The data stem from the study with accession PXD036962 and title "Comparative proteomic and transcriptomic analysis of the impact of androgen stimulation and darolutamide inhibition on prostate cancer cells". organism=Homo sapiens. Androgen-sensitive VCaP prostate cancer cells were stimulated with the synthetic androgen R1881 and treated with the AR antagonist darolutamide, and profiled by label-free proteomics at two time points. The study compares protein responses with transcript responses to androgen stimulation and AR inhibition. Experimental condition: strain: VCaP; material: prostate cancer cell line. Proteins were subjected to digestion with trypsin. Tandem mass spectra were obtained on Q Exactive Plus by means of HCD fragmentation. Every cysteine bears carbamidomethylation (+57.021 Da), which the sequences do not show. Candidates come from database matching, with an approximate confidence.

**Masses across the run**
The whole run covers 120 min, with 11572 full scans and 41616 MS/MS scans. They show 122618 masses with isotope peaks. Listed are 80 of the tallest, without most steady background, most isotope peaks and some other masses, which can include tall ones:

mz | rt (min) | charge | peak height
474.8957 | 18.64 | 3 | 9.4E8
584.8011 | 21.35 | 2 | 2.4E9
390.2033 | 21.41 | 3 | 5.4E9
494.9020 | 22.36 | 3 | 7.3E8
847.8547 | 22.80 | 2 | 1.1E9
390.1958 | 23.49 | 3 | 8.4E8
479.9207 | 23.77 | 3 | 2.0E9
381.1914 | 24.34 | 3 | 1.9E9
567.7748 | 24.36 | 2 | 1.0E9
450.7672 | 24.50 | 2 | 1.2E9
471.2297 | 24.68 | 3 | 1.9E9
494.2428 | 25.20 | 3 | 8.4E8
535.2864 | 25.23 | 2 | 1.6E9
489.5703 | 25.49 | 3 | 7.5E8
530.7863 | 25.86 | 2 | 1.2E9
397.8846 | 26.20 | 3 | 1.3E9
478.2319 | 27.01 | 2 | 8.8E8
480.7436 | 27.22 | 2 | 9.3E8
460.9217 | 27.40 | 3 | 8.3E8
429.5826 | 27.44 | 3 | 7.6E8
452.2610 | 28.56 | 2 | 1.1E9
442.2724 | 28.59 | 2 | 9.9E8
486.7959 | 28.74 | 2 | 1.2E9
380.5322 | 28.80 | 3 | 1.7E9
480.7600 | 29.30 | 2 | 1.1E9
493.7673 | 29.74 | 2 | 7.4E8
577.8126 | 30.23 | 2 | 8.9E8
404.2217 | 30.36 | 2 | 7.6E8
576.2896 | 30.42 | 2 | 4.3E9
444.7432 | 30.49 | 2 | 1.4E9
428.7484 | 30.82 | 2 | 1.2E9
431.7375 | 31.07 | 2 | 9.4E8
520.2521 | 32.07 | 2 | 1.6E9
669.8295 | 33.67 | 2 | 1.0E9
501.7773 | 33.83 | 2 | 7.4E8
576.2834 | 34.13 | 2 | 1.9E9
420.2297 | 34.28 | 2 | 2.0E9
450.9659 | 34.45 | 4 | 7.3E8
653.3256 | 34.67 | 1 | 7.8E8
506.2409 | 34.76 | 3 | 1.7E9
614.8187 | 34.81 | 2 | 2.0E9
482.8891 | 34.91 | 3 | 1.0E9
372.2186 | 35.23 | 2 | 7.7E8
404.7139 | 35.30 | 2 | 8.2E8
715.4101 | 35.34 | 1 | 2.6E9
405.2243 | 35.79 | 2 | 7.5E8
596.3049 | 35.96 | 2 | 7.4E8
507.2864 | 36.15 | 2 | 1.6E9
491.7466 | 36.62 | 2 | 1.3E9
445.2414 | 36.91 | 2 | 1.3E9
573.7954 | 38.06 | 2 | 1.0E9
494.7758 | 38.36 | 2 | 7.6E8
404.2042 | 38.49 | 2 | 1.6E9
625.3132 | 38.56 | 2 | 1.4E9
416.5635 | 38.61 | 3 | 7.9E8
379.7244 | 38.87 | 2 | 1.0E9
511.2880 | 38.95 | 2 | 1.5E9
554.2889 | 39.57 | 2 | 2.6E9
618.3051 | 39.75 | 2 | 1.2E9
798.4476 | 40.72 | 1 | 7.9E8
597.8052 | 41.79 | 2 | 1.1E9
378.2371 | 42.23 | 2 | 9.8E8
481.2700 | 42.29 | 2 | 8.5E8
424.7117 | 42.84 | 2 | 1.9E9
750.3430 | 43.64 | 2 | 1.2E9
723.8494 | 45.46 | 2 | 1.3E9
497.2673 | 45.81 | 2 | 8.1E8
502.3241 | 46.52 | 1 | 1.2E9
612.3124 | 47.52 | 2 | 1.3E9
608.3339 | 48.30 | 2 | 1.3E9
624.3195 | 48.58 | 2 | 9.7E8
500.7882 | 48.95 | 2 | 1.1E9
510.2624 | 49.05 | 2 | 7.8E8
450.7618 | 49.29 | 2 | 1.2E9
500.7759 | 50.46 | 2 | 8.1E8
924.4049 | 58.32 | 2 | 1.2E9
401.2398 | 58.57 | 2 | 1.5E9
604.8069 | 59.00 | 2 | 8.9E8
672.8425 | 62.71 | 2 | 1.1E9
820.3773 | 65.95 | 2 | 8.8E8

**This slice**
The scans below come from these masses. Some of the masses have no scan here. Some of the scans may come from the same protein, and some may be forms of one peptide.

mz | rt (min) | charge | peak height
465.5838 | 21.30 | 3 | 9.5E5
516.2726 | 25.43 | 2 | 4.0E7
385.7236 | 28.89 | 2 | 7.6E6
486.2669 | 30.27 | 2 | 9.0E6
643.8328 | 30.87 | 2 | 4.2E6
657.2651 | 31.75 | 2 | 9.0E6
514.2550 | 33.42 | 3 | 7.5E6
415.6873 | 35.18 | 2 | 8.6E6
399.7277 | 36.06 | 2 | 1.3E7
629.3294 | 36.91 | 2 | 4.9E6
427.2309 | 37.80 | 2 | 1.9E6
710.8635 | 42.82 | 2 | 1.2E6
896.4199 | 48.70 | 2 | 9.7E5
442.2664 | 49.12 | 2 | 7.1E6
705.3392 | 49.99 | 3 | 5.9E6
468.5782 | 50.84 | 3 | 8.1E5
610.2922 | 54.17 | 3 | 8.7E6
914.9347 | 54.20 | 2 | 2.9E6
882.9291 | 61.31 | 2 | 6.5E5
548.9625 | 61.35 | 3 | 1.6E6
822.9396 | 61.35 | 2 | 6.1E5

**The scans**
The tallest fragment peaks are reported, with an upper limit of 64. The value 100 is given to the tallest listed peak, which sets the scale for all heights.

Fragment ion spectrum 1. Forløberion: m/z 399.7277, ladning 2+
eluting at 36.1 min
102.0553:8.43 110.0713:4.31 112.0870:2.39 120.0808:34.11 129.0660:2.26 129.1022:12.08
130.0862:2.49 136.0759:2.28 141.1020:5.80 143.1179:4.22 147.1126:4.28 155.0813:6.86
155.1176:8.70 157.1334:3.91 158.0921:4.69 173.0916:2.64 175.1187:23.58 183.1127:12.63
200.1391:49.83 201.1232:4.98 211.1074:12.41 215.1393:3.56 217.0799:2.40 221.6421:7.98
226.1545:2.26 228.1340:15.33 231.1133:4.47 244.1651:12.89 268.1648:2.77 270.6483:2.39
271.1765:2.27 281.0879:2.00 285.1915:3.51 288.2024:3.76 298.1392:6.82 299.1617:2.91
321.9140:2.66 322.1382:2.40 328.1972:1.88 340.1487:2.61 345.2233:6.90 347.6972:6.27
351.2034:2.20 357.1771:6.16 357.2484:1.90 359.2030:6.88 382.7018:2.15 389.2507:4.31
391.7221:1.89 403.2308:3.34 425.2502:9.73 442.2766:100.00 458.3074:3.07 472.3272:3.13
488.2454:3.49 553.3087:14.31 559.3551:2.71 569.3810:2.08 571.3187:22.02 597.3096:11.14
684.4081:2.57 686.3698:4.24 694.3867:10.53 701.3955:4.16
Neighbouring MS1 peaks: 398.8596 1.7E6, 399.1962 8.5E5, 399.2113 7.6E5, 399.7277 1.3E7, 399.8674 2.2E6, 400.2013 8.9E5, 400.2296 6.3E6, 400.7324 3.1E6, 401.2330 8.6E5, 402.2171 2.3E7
Explained peaks: 175.1187 = y_1 | 288.2024 = y_2 | 345.2233 = y_3 | 442.2766 = y_4 | 221.6421 = y_4++ | 571.3187 = y_5 | 684.4081 = y_6 | 228.1340 = b_2 | 357.1771 = b_3 | 158.0921 = y_1-NH3 | 271.1765 = y_2-NH3 | 328.1972 = y_3-NH3 | 425.2502 = y_4-NH3 | 553.3087 = y_5-H2O | 211.1074 = b_2-NH3 | 340.1487 = b_3-NH3 | 200.1391 = a_2 | 155.0813 = int PG | 268.1648 = int PGL | 102.0553 = E immonium | 112.0870 = R-NH3 immonium
Top candidate: NLEPGLR
How sure: confident, 99%

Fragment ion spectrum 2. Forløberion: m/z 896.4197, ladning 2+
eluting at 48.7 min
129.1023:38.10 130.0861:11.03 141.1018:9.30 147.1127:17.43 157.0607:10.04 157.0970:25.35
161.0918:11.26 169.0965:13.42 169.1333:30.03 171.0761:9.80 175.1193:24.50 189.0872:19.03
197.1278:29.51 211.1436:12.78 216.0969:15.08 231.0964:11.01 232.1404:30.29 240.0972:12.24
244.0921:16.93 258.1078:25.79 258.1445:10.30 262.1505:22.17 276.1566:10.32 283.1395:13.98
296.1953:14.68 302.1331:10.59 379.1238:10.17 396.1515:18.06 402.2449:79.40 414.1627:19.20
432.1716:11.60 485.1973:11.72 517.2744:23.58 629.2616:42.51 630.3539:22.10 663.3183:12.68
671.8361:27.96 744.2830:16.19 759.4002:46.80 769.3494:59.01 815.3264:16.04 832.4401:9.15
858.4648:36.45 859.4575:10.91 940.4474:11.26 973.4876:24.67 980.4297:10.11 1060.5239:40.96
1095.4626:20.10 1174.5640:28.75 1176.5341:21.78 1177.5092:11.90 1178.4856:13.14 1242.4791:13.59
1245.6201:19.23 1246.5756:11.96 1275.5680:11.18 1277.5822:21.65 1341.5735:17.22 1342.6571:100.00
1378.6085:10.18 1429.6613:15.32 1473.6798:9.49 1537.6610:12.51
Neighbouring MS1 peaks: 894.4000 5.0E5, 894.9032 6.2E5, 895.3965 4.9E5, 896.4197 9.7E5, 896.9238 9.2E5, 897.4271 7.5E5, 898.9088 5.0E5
Explained peaks: 175.1193 = y_1 | 232.1404 = y_2 | 402.2449 = y_4 | 517.2744 = y_5 | 630.3539 = y_6 | 759.4002 = y_7 | 858.4648 = y_8 | 973.4876 = y_9 | 1060.5239 = y_10 | 1174.5640 = y_11 | 1245.6201 = y_12 | 1342.6571 = y_13 | 671.8361 = y_13++ | 189.0872 = b_2 | 1275.5680 = b_13 | 663.3183 = y_13-NH3++ | 171.0761 = b_2-H2O | 258.1078 = b_3-H2O | 432.1716 = b_5-H2O | 161.0918 = a_2 | 141.1018 = int PA-CO | 169.0965 = int PA | 283.1395 = int PAN | 302.1331 = int SDV | 485.1973 = int PANSD
Top candidate: TSSSSPANSDVEIDGIGR
How sure: confident, 99%

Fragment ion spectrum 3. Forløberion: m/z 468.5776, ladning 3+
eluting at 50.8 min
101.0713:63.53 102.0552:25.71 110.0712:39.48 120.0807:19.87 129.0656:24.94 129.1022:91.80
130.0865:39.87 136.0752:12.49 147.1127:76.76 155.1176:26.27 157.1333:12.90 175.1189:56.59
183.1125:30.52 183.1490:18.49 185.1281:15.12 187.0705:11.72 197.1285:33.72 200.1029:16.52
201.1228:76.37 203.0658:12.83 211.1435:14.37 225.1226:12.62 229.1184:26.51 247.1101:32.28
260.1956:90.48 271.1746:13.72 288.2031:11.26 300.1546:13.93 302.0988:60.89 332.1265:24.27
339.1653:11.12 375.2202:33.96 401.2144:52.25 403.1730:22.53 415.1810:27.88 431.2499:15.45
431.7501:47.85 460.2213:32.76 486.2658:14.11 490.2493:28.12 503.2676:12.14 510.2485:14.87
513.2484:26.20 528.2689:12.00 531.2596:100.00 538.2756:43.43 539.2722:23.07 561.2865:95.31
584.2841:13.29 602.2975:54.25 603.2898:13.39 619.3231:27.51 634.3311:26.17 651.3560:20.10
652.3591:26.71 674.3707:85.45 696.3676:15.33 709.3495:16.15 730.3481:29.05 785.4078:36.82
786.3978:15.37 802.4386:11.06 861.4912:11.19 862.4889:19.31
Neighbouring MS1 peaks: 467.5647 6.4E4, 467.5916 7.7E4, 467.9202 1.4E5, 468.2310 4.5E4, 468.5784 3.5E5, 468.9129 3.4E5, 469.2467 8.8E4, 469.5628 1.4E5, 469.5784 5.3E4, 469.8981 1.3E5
Explained peaks: 147.1127 = y_1 | 260.1956 = y_2 | 375.2202 = y_3 | 490.2493 = y_4 | 561.2865 = y_5 | 674.3707 = y_6 | 802.4386 = y_7 | 460.2213 = b_4 | 531.2596 = b_5 | 602.2975 = b_6 | 730.3481 = b_7 | 129.1022 = y_1-H2O | 130.0865 = y_1-NH3 | 785.4078 = y_7-NH3 | 528.2689 = y_10-H2O++ | 183.1125 = b_2-NH3 | 513.2484 = b_5-H2O | 584.2841 = b_6-H2O | 300.1546 = int LAD | 302.0988 = int ADD | 332.1265 = int AME | 415.1810 = int LADD | 101.0713 = Q immonium | 102.0552 = E immonium
Top candidate: KAMEAAQLADDLK
How sure: confident, 99%

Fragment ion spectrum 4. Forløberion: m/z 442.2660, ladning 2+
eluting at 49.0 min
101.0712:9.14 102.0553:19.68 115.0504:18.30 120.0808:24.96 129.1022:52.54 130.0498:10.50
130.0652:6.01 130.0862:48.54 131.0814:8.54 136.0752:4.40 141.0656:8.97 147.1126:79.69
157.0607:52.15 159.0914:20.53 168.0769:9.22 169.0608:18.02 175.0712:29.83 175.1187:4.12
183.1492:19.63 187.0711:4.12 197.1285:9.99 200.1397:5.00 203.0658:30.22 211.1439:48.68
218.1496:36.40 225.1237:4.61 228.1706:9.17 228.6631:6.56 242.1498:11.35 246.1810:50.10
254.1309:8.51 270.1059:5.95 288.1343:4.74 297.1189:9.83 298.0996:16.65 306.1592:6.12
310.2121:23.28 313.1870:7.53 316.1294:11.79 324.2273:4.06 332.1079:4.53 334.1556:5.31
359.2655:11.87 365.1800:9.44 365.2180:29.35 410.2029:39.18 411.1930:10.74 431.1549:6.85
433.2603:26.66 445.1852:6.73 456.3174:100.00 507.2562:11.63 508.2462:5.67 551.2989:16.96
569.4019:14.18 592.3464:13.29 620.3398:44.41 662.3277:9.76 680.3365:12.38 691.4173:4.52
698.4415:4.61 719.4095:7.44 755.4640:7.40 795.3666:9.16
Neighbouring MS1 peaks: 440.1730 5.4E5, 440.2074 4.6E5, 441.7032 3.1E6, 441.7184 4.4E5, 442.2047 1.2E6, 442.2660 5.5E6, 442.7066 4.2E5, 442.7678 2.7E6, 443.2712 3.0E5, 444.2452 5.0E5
Explained peaks: 147.1126 = y_1 | 246.1810 = y_2 | 359.2655 = y_3 | 456.3174 = y_4 | 228.6631 = y_4++ | 569.4019 = y_5 | 698.4415 = y_6 | 755.4640 = y_7 | 129.1022 = y_1-H2O | 130.0862 = y_1-NH3 | 228.1706 = y_2-H2O | 168.0769 = b_2-H2O | 169.0608 = b_2-NH3 | 297.1189 = b_3-H2O | 298.0996 = b_3-NH3 | 410.2029 = b_4-H2O | 507.2562 = b_5-H2O | 620.3398 = b_6-H2O | 719.4095 = b_7-H2O | 101.0712 = a_1 | 433.2603 = precursor-H2O++ | 183.1492 = int LP-CO | 187.0711 = int GE | 211.1439 = int LP | 310.2121 = int PLV | 324.2273 = int LPL | 102.0553 = E immonium
Top candidate: QGELPLVK
How sure: confident, 99%
Apparently also in the isolation window: SDEWFAK/2 at m/z 441.70, with 203.0658 = b_2 | 218.1496 = y_2 | 332.1079 = b_3 | 365.2180 = y_3 | 551.2989 = y_4 | 680.3365 = y_5 | 795.3666 = y_6

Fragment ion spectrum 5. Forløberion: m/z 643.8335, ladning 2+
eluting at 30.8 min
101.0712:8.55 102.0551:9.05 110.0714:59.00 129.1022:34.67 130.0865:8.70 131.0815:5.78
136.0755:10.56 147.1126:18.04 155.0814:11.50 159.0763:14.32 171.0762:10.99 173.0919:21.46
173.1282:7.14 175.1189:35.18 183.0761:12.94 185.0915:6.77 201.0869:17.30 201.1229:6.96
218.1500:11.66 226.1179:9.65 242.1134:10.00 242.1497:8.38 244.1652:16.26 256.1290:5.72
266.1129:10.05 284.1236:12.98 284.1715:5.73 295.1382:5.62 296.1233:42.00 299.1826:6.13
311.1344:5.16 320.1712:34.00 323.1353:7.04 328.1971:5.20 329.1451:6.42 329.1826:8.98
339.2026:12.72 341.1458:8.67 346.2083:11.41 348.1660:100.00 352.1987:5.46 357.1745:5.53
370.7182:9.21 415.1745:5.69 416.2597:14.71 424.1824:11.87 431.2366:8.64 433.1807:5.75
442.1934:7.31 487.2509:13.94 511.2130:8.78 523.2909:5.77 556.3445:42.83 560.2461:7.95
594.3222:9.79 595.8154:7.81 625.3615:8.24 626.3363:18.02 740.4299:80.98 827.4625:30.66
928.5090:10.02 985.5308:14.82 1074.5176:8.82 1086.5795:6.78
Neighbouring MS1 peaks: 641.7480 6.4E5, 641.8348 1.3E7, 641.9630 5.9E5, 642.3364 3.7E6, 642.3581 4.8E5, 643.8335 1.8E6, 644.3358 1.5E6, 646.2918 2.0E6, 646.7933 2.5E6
Explained peaks: 147.1126 = y_1 | 218.1500 = y_2 | 346.2083 = y_3 | 556.3445 = y_5 | 740.4299 = y_7 | 370.7182 = y_7++ | 827.4625 = y_8 | 928.5090 = y_9 | 985.5308 = y_10 | 1086.5795 = y_11 | 201.0869 = b_2 | 129.1022 = y_1-H2O | 130.0865 = y_1-NH3 | 201.1229 = y_2-NH3 | 328.1971 = y_3-H2O | 329.1826 = y_3-NH3 | 625.3615 = y_6-H2O | 183.0761 = b_2-H2O | 284.1236 = b_3-H2O | 341.1458 = b_4-H2O | 442.1934 = b_5-H2O | 102.0551 = a_1 | 173.0919 = a_2 | 339.2026 = int PLQ | 523.2909 = int PSPLQ | 594.3222 = int PSPLQA | 101.0712 = Q immonium
Top candidate: EATGTSPSPLQAK
How sure: confident, 99%

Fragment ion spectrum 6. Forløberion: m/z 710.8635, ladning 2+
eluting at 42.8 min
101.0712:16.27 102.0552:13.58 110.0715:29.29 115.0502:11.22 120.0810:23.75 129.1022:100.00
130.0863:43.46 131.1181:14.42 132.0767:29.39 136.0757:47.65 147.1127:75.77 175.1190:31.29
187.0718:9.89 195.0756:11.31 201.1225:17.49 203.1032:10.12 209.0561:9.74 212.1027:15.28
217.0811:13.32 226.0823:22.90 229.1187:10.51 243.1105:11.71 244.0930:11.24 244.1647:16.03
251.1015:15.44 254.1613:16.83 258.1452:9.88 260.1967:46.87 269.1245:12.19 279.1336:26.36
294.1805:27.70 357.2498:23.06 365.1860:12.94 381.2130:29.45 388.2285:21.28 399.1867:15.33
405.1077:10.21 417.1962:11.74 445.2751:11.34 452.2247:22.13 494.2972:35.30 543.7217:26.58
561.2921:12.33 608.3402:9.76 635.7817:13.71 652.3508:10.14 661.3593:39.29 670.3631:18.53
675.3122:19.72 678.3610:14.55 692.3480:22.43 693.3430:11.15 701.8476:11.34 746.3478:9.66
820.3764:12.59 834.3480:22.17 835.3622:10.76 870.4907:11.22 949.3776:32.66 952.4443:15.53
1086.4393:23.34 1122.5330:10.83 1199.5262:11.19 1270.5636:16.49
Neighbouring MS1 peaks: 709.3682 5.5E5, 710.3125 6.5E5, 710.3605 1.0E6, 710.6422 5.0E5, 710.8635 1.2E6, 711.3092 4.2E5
Explained peaks: 147.1127 = y_1 | 260.1967 = y_2 | 561.2921 = y_5 | 746.3478 = b_7 | 129.1022 = y_1-H2O | 130.0863 = y_1-NH3 | 678.3610 = precursor-CH4SO++ | 701.8476 = precursor-NH3++ | 101.0712 = Q immonium | 102.0552 = E immonium
Top candidate: KAM[+15.9949]EAAQLADDLK isolated at M+1
How sure: likely, 70%

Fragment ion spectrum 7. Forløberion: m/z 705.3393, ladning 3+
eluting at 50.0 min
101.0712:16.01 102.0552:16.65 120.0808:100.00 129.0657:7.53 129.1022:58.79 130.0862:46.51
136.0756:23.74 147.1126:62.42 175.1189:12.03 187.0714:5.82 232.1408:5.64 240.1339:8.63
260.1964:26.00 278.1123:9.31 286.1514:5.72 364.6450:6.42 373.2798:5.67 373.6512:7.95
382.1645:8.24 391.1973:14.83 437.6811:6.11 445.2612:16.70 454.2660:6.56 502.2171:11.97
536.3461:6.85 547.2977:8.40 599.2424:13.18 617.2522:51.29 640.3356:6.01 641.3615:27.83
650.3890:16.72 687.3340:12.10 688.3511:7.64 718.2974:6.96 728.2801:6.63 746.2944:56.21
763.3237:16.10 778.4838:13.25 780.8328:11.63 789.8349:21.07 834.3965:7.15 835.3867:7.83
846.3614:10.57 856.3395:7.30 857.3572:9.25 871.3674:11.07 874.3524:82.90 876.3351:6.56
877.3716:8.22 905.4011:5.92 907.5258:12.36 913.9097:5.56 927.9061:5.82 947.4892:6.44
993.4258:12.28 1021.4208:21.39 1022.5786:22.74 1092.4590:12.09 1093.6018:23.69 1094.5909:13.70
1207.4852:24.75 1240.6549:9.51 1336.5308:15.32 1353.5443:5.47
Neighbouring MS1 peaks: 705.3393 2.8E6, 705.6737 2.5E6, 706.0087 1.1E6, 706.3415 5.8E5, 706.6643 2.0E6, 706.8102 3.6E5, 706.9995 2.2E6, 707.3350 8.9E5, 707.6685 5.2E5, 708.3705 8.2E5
Explained peaks: 147.1126 = y_1 | 260.1964 = y_2 | 373.2798 = y_3 | 536.3461 = y_4 | 650.3890 = y_5 | 778.4838 = y_6 | 907.5258 = y_7 | 454.2660 = y_7++ | 547.2977 = y_9++ | 1240.6549 = y_10 | 286.1514 = b_2 | 617.2522 = b_5 | 746.2944 = b_6 | 373.6512 = b_6++ | 874.3524 = b_7 | 437.6811 = b_7++ | 1021.4208 = b_8 | 1092.4590 = b_9 | 1207.4852 = b_10 | 1336.5308 = b_11 | 789.8349 = b_13++ | 871.3674 = b_14++ | 927.9061 = b_15++ | 129.1022 = y_1-H2O | 130.0862 = y_1-NH3 | 445.2612 = y_7-H2O++ | 599.2424 = b_5-H2O | 728.2801 = b_6-H2O | 364.6450 = b_6-H2O++ | 856.3395 = b_7-H2O | 780.8328 = b_13-H2O++ | 102.0552 = a_1 | 718.2974 = a_6 | 846.3614 = a_7 | 993.4258 = a_8 | 187.0714 = int AD | 278.1123 = int NY | 391.1973 = int NYL | 101.0712 = Q immonium | 120.0808 = F immonium | 136.0756 = Y immonium
Top candidate: ERTDDEQFADEKNYLIK
How sure: confident, 99%

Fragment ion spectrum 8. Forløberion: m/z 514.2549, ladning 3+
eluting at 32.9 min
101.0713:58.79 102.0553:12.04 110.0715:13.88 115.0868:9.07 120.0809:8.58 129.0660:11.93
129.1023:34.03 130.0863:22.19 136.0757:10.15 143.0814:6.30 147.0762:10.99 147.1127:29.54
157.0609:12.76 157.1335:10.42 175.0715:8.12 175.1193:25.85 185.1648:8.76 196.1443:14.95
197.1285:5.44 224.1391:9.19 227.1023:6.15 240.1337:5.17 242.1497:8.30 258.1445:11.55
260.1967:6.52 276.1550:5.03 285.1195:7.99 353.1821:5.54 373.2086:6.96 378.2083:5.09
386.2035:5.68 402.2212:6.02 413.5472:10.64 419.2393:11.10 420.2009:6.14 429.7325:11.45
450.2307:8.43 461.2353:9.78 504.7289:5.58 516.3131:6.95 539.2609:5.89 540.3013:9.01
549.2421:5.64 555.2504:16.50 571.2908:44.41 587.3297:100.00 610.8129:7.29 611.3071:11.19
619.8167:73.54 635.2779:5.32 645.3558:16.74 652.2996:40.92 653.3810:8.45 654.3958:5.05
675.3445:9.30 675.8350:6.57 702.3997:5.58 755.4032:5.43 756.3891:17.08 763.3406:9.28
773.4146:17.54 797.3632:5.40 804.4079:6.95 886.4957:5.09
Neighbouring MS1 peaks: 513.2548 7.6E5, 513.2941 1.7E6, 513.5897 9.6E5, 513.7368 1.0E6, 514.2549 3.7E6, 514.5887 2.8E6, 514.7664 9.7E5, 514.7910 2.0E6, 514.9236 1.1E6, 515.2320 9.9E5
Explained peaks: 175.1193 = y_1 | 419.2393 = y_3 | 587.3297 = y_5 | 429.7325 = y_7++ | 571.2908 = y_10++ | 619.8167 = y_11++ | 413.5472 = y_11+++ | 175.0715 = b_2 | 420.2009 = b_8++ | 610.8129 = y_11-H2O++ | 611.3071 = y_11-NH3++ | 157.0609 = b_2-H2O | 285.1195 = b_3-H2O | 147.0762 = a_2 | 555.2504 = int PADRD | 101.0713 = Q immonium | 120.0809 = F immonium
Top candidate: SSQPPADRDPAPFR
How sure: confident, 98%

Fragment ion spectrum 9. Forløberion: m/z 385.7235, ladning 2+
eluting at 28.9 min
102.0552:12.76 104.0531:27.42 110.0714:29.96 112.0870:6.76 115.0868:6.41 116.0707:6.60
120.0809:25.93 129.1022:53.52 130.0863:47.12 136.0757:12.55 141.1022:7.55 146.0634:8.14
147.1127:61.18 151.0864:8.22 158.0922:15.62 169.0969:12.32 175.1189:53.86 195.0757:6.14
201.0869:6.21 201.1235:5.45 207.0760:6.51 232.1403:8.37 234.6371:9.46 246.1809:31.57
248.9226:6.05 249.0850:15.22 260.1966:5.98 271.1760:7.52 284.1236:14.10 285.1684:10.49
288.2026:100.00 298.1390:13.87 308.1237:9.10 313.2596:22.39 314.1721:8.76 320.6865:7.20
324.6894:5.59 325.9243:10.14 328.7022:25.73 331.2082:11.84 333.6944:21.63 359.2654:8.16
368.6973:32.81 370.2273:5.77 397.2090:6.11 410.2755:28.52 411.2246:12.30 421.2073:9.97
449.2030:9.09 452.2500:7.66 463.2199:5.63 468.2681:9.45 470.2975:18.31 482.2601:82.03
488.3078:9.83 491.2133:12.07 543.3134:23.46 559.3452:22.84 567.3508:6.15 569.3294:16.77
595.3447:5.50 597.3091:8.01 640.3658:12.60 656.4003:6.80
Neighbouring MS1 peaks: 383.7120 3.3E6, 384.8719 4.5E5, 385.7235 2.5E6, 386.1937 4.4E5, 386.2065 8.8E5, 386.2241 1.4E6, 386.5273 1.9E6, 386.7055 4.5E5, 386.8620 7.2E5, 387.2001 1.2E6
Explained peaks: 147.1127 = y_1 | 246.1809 = y_2 | 359.2654 = y_3 | 488.3078 = y_4 | 559.3452 = y_5 | 656.4003 = y_6 | 328.7022 = y_6++ | 129.1022 = y_1-H2O | 130.0863 = y_1-NH3 | 470.2975 = y_4-H2O | 195.0757 = b_2-NH3 | 298.1390 = int PAE | 314.1721 = int AEI | 411.2246 = int PAEI | 102.0552 = E immonium
Top candidate: NPAEIVK
How sure: confident, 99%

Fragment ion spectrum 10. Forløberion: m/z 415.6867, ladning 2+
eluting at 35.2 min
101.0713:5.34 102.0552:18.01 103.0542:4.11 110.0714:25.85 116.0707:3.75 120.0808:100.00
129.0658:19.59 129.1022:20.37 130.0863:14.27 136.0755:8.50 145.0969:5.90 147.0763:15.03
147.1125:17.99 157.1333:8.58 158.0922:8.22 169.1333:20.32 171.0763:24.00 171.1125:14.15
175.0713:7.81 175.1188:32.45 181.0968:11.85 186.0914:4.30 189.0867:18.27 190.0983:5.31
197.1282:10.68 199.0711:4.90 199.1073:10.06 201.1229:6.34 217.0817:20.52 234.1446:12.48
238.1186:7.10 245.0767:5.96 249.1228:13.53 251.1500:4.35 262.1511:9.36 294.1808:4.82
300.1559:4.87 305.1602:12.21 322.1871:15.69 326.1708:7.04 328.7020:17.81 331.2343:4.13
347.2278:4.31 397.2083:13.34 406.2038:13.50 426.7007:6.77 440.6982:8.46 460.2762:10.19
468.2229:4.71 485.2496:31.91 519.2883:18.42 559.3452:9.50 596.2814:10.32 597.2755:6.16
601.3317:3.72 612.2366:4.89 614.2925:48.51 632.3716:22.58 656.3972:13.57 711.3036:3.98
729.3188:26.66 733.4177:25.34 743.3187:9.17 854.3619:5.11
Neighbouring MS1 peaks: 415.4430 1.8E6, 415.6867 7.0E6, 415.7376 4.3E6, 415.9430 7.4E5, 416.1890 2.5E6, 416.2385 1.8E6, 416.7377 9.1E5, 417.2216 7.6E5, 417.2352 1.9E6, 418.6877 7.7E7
Explained peaks: 147.1125 = y_1 | 234.1446 = y_2 | 485.2496 = y_4 | 614.2925 = y_5 | 729.3188 = y_6 | 217.0817 = b_2 | 129.1022 = y_1-H2O | 130.0863 = y_1-NH3 | 468.2229 = y_4-NH3 | 596.2814 = y_5-H2O | 711.3036 = y_6-H2O | 199.0711 = b_2-H2O | 189.0867 = a_2 | 110.0714 = H immonium
Top candidate: TDQ[+0.9840]HNSK
How sure: probable, 95%
Other possibilities: TDQHN[+0.9840]SK [unlikely, 5%]

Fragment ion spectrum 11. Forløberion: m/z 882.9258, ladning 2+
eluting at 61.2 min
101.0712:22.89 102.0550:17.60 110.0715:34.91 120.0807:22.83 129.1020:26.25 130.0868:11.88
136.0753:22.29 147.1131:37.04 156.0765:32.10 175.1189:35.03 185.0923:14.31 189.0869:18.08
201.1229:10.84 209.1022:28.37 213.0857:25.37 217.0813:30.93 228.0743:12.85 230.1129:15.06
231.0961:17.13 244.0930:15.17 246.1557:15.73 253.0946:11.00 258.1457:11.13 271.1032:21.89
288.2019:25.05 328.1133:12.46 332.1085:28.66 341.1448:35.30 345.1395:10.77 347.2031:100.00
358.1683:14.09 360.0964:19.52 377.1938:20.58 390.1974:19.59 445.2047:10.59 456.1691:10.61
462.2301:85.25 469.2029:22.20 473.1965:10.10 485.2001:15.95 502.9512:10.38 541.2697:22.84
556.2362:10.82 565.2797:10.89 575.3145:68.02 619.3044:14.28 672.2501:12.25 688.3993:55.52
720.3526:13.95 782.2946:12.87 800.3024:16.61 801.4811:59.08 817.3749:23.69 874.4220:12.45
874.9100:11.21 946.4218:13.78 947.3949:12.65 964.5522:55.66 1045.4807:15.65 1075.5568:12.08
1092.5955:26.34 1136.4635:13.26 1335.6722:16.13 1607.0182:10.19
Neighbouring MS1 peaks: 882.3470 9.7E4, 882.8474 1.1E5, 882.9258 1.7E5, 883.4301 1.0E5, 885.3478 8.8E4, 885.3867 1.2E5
Explained peaks: nothing assigned
Top candidate: not identified

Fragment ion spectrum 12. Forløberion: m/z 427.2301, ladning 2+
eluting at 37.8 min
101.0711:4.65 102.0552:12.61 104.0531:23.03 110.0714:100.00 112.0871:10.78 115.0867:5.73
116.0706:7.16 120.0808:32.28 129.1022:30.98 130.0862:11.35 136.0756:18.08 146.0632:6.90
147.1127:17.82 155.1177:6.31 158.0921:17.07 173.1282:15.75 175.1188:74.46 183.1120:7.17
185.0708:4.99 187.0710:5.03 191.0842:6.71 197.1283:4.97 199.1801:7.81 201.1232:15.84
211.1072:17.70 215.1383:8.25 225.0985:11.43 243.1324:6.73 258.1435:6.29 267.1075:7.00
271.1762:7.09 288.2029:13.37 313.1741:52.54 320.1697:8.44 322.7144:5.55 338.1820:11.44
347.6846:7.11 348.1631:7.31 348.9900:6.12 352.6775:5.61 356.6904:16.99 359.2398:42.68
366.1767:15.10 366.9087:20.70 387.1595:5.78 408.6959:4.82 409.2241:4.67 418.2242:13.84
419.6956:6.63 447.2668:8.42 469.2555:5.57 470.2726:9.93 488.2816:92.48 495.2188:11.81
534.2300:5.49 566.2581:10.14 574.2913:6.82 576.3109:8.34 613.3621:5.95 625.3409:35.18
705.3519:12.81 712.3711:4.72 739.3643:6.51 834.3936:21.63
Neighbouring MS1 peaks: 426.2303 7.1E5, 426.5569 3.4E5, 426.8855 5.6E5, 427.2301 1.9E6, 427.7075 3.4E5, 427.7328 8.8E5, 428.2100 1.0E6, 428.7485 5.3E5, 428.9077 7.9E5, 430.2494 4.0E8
Explained peaks: 175.1188 = y_1 | 288.2029 = y_2 | 359.2398 = y_3 | 488.2816 = y_4 | 625.3409 = y_5 | 313.1741 = y_5++ | 712.3711 = y_6 | 356.6904 = y_6++ | 366.1767 = b_3 | 495.2188 = b_4 | 566.2581 = b_5 | 158.0921 = y_1-NH3 | 271.1762 = y_2-NH3 | 470.2726 = y_4-H2O | 347.6846 = y_6-H2O++ | 211.1072 = b_2-H2O | 348.1631 = b_3-H2O | 201.1232 = a_2 | 338.1820 = a_3 | 418.2242 = precursor-H2O++ | 225.0985 = int SH | 267.1075 = int HE | 102.0552 = E immonium | 110.0714 = H immonium | 112.0871 = R-NH3 immonium
Top candidate: [+27.9949]-LSHEALR
How sure: probable, 90%

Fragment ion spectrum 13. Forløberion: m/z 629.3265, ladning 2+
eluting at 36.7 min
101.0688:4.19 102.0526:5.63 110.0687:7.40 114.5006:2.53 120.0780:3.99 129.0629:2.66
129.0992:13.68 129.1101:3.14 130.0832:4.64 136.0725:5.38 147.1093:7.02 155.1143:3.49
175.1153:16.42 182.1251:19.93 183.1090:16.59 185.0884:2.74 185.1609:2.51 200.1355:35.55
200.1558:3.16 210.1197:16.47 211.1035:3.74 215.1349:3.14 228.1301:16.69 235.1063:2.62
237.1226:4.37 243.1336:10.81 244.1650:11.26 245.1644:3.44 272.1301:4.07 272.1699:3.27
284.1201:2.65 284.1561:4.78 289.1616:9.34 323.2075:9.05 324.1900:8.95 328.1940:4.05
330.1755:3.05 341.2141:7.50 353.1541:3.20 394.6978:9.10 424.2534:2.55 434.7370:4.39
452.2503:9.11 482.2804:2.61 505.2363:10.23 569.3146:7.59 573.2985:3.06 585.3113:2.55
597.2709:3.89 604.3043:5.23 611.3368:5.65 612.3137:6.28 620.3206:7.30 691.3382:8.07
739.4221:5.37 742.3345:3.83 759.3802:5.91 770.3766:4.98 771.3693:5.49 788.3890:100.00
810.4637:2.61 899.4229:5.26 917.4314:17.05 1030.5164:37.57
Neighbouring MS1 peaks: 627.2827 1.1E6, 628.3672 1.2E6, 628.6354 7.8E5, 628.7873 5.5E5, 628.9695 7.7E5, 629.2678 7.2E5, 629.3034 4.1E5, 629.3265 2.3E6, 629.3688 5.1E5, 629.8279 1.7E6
Explained peaks: 289.1616 = y_2 | 505.2363 = y_4 | 604.3043 = y_5 | 691.3382 = y_6 | 788.3890 = y_7 | 394.6978 = y_7++ | 917.4314 = y_8 | 1030.5164 = y_9 | 341.2141 = b_3 | 770.3766 = y_7-H2O | 771.3693 = y_7-NH3 | 899.4229 = y_8-H2O | 323.2075 = b_3-H2O | 324.1900 = b_3-NH3 | 452.2503 = b_4-H2O | 620.3206 = precursor-H2O++ | 243.1336 = int LE
Top candidate: QVLEPSVSENR
How sure: confident, 99%

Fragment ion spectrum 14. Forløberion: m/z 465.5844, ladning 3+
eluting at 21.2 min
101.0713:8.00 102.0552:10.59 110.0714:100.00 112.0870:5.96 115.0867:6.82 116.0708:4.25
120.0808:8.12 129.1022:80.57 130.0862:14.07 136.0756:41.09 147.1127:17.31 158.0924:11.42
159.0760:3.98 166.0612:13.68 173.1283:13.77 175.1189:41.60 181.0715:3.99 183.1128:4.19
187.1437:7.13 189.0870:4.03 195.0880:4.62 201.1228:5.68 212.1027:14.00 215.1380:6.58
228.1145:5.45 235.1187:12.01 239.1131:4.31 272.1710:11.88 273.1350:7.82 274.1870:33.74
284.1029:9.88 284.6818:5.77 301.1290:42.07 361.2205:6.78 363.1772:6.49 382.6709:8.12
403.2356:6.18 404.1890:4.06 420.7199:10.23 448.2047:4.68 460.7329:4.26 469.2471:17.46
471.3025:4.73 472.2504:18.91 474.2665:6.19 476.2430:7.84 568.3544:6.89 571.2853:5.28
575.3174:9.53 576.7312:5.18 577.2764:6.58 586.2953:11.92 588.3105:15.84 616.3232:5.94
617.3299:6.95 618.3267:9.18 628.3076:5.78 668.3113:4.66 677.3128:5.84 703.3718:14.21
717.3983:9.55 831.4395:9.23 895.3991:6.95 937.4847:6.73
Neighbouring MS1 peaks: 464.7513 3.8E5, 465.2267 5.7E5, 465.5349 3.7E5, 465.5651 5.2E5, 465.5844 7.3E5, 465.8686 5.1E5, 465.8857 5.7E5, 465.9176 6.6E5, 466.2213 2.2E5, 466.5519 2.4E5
Explained peaks: 175.1189 = y_1 | 361.2205 = y_3 | 476.2430 = y_4 | 575.3174 = y_5 | 703.3718 = y_6 | 420.7199 = y_7++ | 937.4847 = y_8 | 469.2471 = y_8++ | 577.2764 = y_10++ | 158.0924 = y_1-NH3 | 460.7329 = y_8-NH3++ | 363.1772 = int PHQ | 101.0713 = Q immonium | 102.0552 = E immonium | 110.0714 = H immonium | 112.0870 = R-NH3 immonium
Top candidate: LKSEPHQVDVSR
How sure: confident, 98%

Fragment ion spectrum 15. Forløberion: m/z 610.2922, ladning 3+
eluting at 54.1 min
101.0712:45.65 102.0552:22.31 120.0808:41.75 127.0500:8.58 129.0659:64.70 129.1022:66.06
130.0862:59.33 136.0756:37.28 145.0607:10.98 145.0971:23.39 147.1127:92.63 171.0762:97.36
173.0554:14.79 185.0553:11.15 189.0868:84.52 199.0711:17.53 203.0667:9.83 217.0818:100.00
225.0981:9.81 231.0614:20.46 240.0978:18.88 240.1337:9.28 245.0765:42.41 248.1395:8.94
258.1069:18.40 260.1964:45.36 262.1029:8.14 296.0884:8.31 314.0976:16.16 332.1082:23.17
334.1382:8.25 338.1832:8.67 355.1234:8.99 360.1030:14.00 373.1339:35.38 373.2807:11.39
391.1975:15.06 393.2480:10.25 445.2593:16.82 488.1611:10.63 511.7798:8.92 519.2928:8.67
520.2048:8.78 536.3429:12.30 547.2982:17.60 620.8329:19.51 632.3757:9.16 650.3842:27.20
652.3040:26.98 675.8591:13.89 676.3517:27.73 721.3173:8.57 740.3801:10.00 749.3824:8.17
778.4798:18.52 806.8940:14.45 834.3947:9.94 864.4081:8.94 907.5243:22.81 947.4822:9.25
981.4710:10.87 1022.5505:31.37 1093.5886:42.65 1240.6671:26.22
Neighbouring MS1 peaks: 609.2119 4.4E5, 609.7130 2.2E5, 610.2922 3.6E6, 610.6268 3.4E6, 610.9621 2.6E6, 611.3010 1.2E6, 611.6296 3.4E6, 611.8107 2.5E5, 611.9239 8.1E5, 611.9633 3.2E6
Compared with scan 7, the neutral mass is about 285.14 Da lighter. The peaks in common include scan 7's y_2, y_3, y_4, y_5, y_6, y_7, y_9++ and y_10. Moved by the same mass: that scan's b_5 to 332.1082 (b_3 here).
Explained peaks: 147.1127 = y_1 | 260.1964 = y_2 | 373.2807 = y_3 | 536.3429 = y_4 | 650.3842 = y_5 | 778.4798 = y_6 | 907.5243 = y_7 | 1022.5505 = y_8 | 511.7798 = y_8++ | 1093.5886 = y_9 | 547.2982 = y_9++ | 1240.6671 = y_10 | 620.8329 = y_10++ | 749.3824 = y_12++ | 806.8940 = y_13++ | 864.4081 = y_14++ | 217.0818 = b_2 | 332.1082 = b_3 | 129.1022 = y_1-H2O | 130.0862 = y_1-NH3 | 445.2593 = y_7-H2O++ | 675.8591 = y_11-H2O++ | 676.3517 = y_11-NH3++ | 740.3801 = y_12-H2O++ | 199.0711 = b_2-H2O | 314.0976 = b_3-H2O | 189.0868 = a_2 | 203.0667 = int DD-CO | 231.0614 = int DD | 240.0978 = int EQ-H2O | 245.0765 = int DE | 258.1069 = int EQ | 334.1382 = int FAD | 355.1234 = int DEQ-H2O | 360.1030 = int DDE | 373.1339 = int DEQ | 391.1975 = int NYL | 488.1611 = int DDEQ | 519.2928 = int KNYL | 520.2048 = int DEQF | 101.0712 = Q immonium | 102.0552 = E immonium | 120.0808 = F immonium | 136.0756 = Y immonium
Top candidate: TDDEQFADEKNYLIK
How sure: confident, 99%

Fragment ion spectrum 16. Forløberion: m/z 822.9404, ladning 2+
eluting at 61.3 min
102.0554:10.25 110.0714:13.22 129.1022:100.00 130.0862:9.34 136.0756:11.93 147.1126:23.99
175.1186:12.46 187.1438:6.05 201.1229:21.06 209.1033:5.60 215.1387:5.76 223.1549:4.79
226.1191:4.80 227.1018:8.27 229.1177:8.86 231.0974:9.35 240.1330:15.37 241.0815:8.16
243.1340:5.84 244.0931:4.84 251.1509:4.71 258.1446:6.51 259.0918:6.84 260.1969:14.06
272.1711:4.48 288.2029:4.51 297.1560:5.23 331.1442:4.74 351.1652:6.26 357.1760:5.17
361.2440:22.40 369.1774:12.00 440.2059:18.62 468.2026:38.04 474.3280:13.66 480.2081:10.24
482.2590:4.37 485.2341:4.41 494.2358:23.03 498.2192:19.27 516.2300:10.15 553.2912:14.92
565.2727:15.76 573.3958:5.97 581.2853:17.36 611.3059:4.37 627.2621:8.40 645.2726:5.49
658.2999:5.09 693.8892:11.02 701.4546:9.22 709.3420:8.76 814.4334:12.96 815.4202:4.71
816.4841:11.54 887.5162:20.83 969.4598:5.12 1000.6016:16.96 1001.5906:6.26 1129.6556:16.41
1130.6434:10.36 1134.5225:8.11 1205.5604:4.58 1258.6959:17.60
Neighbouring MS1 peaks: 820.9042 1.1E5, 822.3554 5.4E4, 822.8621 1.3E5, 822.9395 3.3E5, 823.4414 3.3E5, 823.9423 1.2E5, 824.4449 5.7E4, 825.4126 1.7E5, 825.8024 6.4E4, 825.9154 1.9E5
Explained peaks: 147.1126 = y_1 | 260.1969 = y_2 | 361.2440 = y_3 | 474.3280 = y_4 | 573.3958 = y_5 | 701.4546 = y_6 | 816.4841 = y_7 | 887.5162 = y_8 | 1000.6016 = y_9 | 1258.6959 = y_11 | 693.8892 = y_12++ | 259.0918 = b_2 | 516.2300 = b_4 | 645.2726 = b_5 | 129.1022 = y_1-H2O | 130.0862 = y_1-NH3 | 241.0815 = b_2-H2O | 369.1774 = b_3-H2O | 498.2192 = b_4-H2O | 627.2621 = b_5-H2O | 102.0554 = a_1 | 231.0974 = a_2
Top candidate: EEKEELADQVLTLK
How sure: confident, 99%

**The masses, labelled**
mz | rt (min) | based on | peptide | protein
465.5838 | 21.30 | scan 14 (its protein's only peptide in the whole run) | LKSEPHQVDVSR | TAF5L (rests on one peptide)
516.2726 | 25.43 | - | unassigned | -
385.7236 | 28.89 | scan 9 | NPAEIVK | CAB39L
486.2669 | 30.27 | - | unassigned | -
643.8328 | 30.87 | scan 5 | EATGTSPSPLQAK | SYTL2
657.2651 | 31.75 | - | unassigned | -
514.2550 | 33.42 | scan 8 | SSQPPADRDPAPFR | CPSF1
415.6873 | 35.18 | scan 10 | TDQ[+0.9840]HNSK (site uncertain) | SEMA3C
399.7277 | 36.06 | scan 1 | NLEPGLR | SPOUT1
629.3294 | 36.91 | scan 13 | QVLEPSVSENR | SYTL2
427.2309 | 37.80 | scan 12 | [+27.9949]-LSHEALR | CPT1A
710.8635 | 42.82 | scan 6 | KAM[+15.9949]EAAQLADDLK isolated at M+1 (uncertain) | RNF20, if the peptide is right
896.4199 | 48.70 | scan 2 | TSSSSPANSDVEIDGIGR | ZFC3H1
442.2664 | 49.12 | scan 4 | QGELPLVK | CPSF1
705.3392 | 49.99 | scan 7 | ERTDDEQFADEKNYLIK | CAB39L
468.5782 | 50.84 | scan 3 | KAMEAAQLADDLK | RNF20
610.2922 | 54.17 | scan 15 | TDDEQFADEKNYLIK | CAB39L
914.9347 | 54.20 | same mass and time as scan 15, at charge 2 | TDDEQFADEKNYLIK | CAB39L
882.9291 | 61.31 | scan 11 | unassigned | -
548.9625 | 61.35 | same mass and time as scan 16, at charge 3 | EEKEELADQVLTLK | RNF20
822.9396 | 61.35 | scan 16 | EEKEELADQVLTLK | RNF20

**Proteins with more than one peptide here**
- Scans 3 and 16: 2 peptides of E3 ubiquitin-protein ligase BRE1A (RNF20, Q5VTR2). These scans cover residues 779-792 and 836-848 of its 975 residues. Scan 6 may belong here too.
- Scans 4 and 8: 2 peptides of Cleavage and polyadenylation specificity factor subunit 1 (CPSF1, Q10570). These scans cover residues 765-778 and 840-847 of its 1443 residues.
- Scans 5 and 13: 2 peptides of Isoform 5 of Synaptotagmin-like protein 2 (SYTL2, Q9HCH5-7). These scans cover residues 192-202 and 252-264 of its 1256 residues.
- Scans 7, 9 and 15: 3 peptides of Calcium-binding protein 39-like (CAB39L, Q9H9S4). These scans cover residues 13-19 and 311-327 of its 337 residues.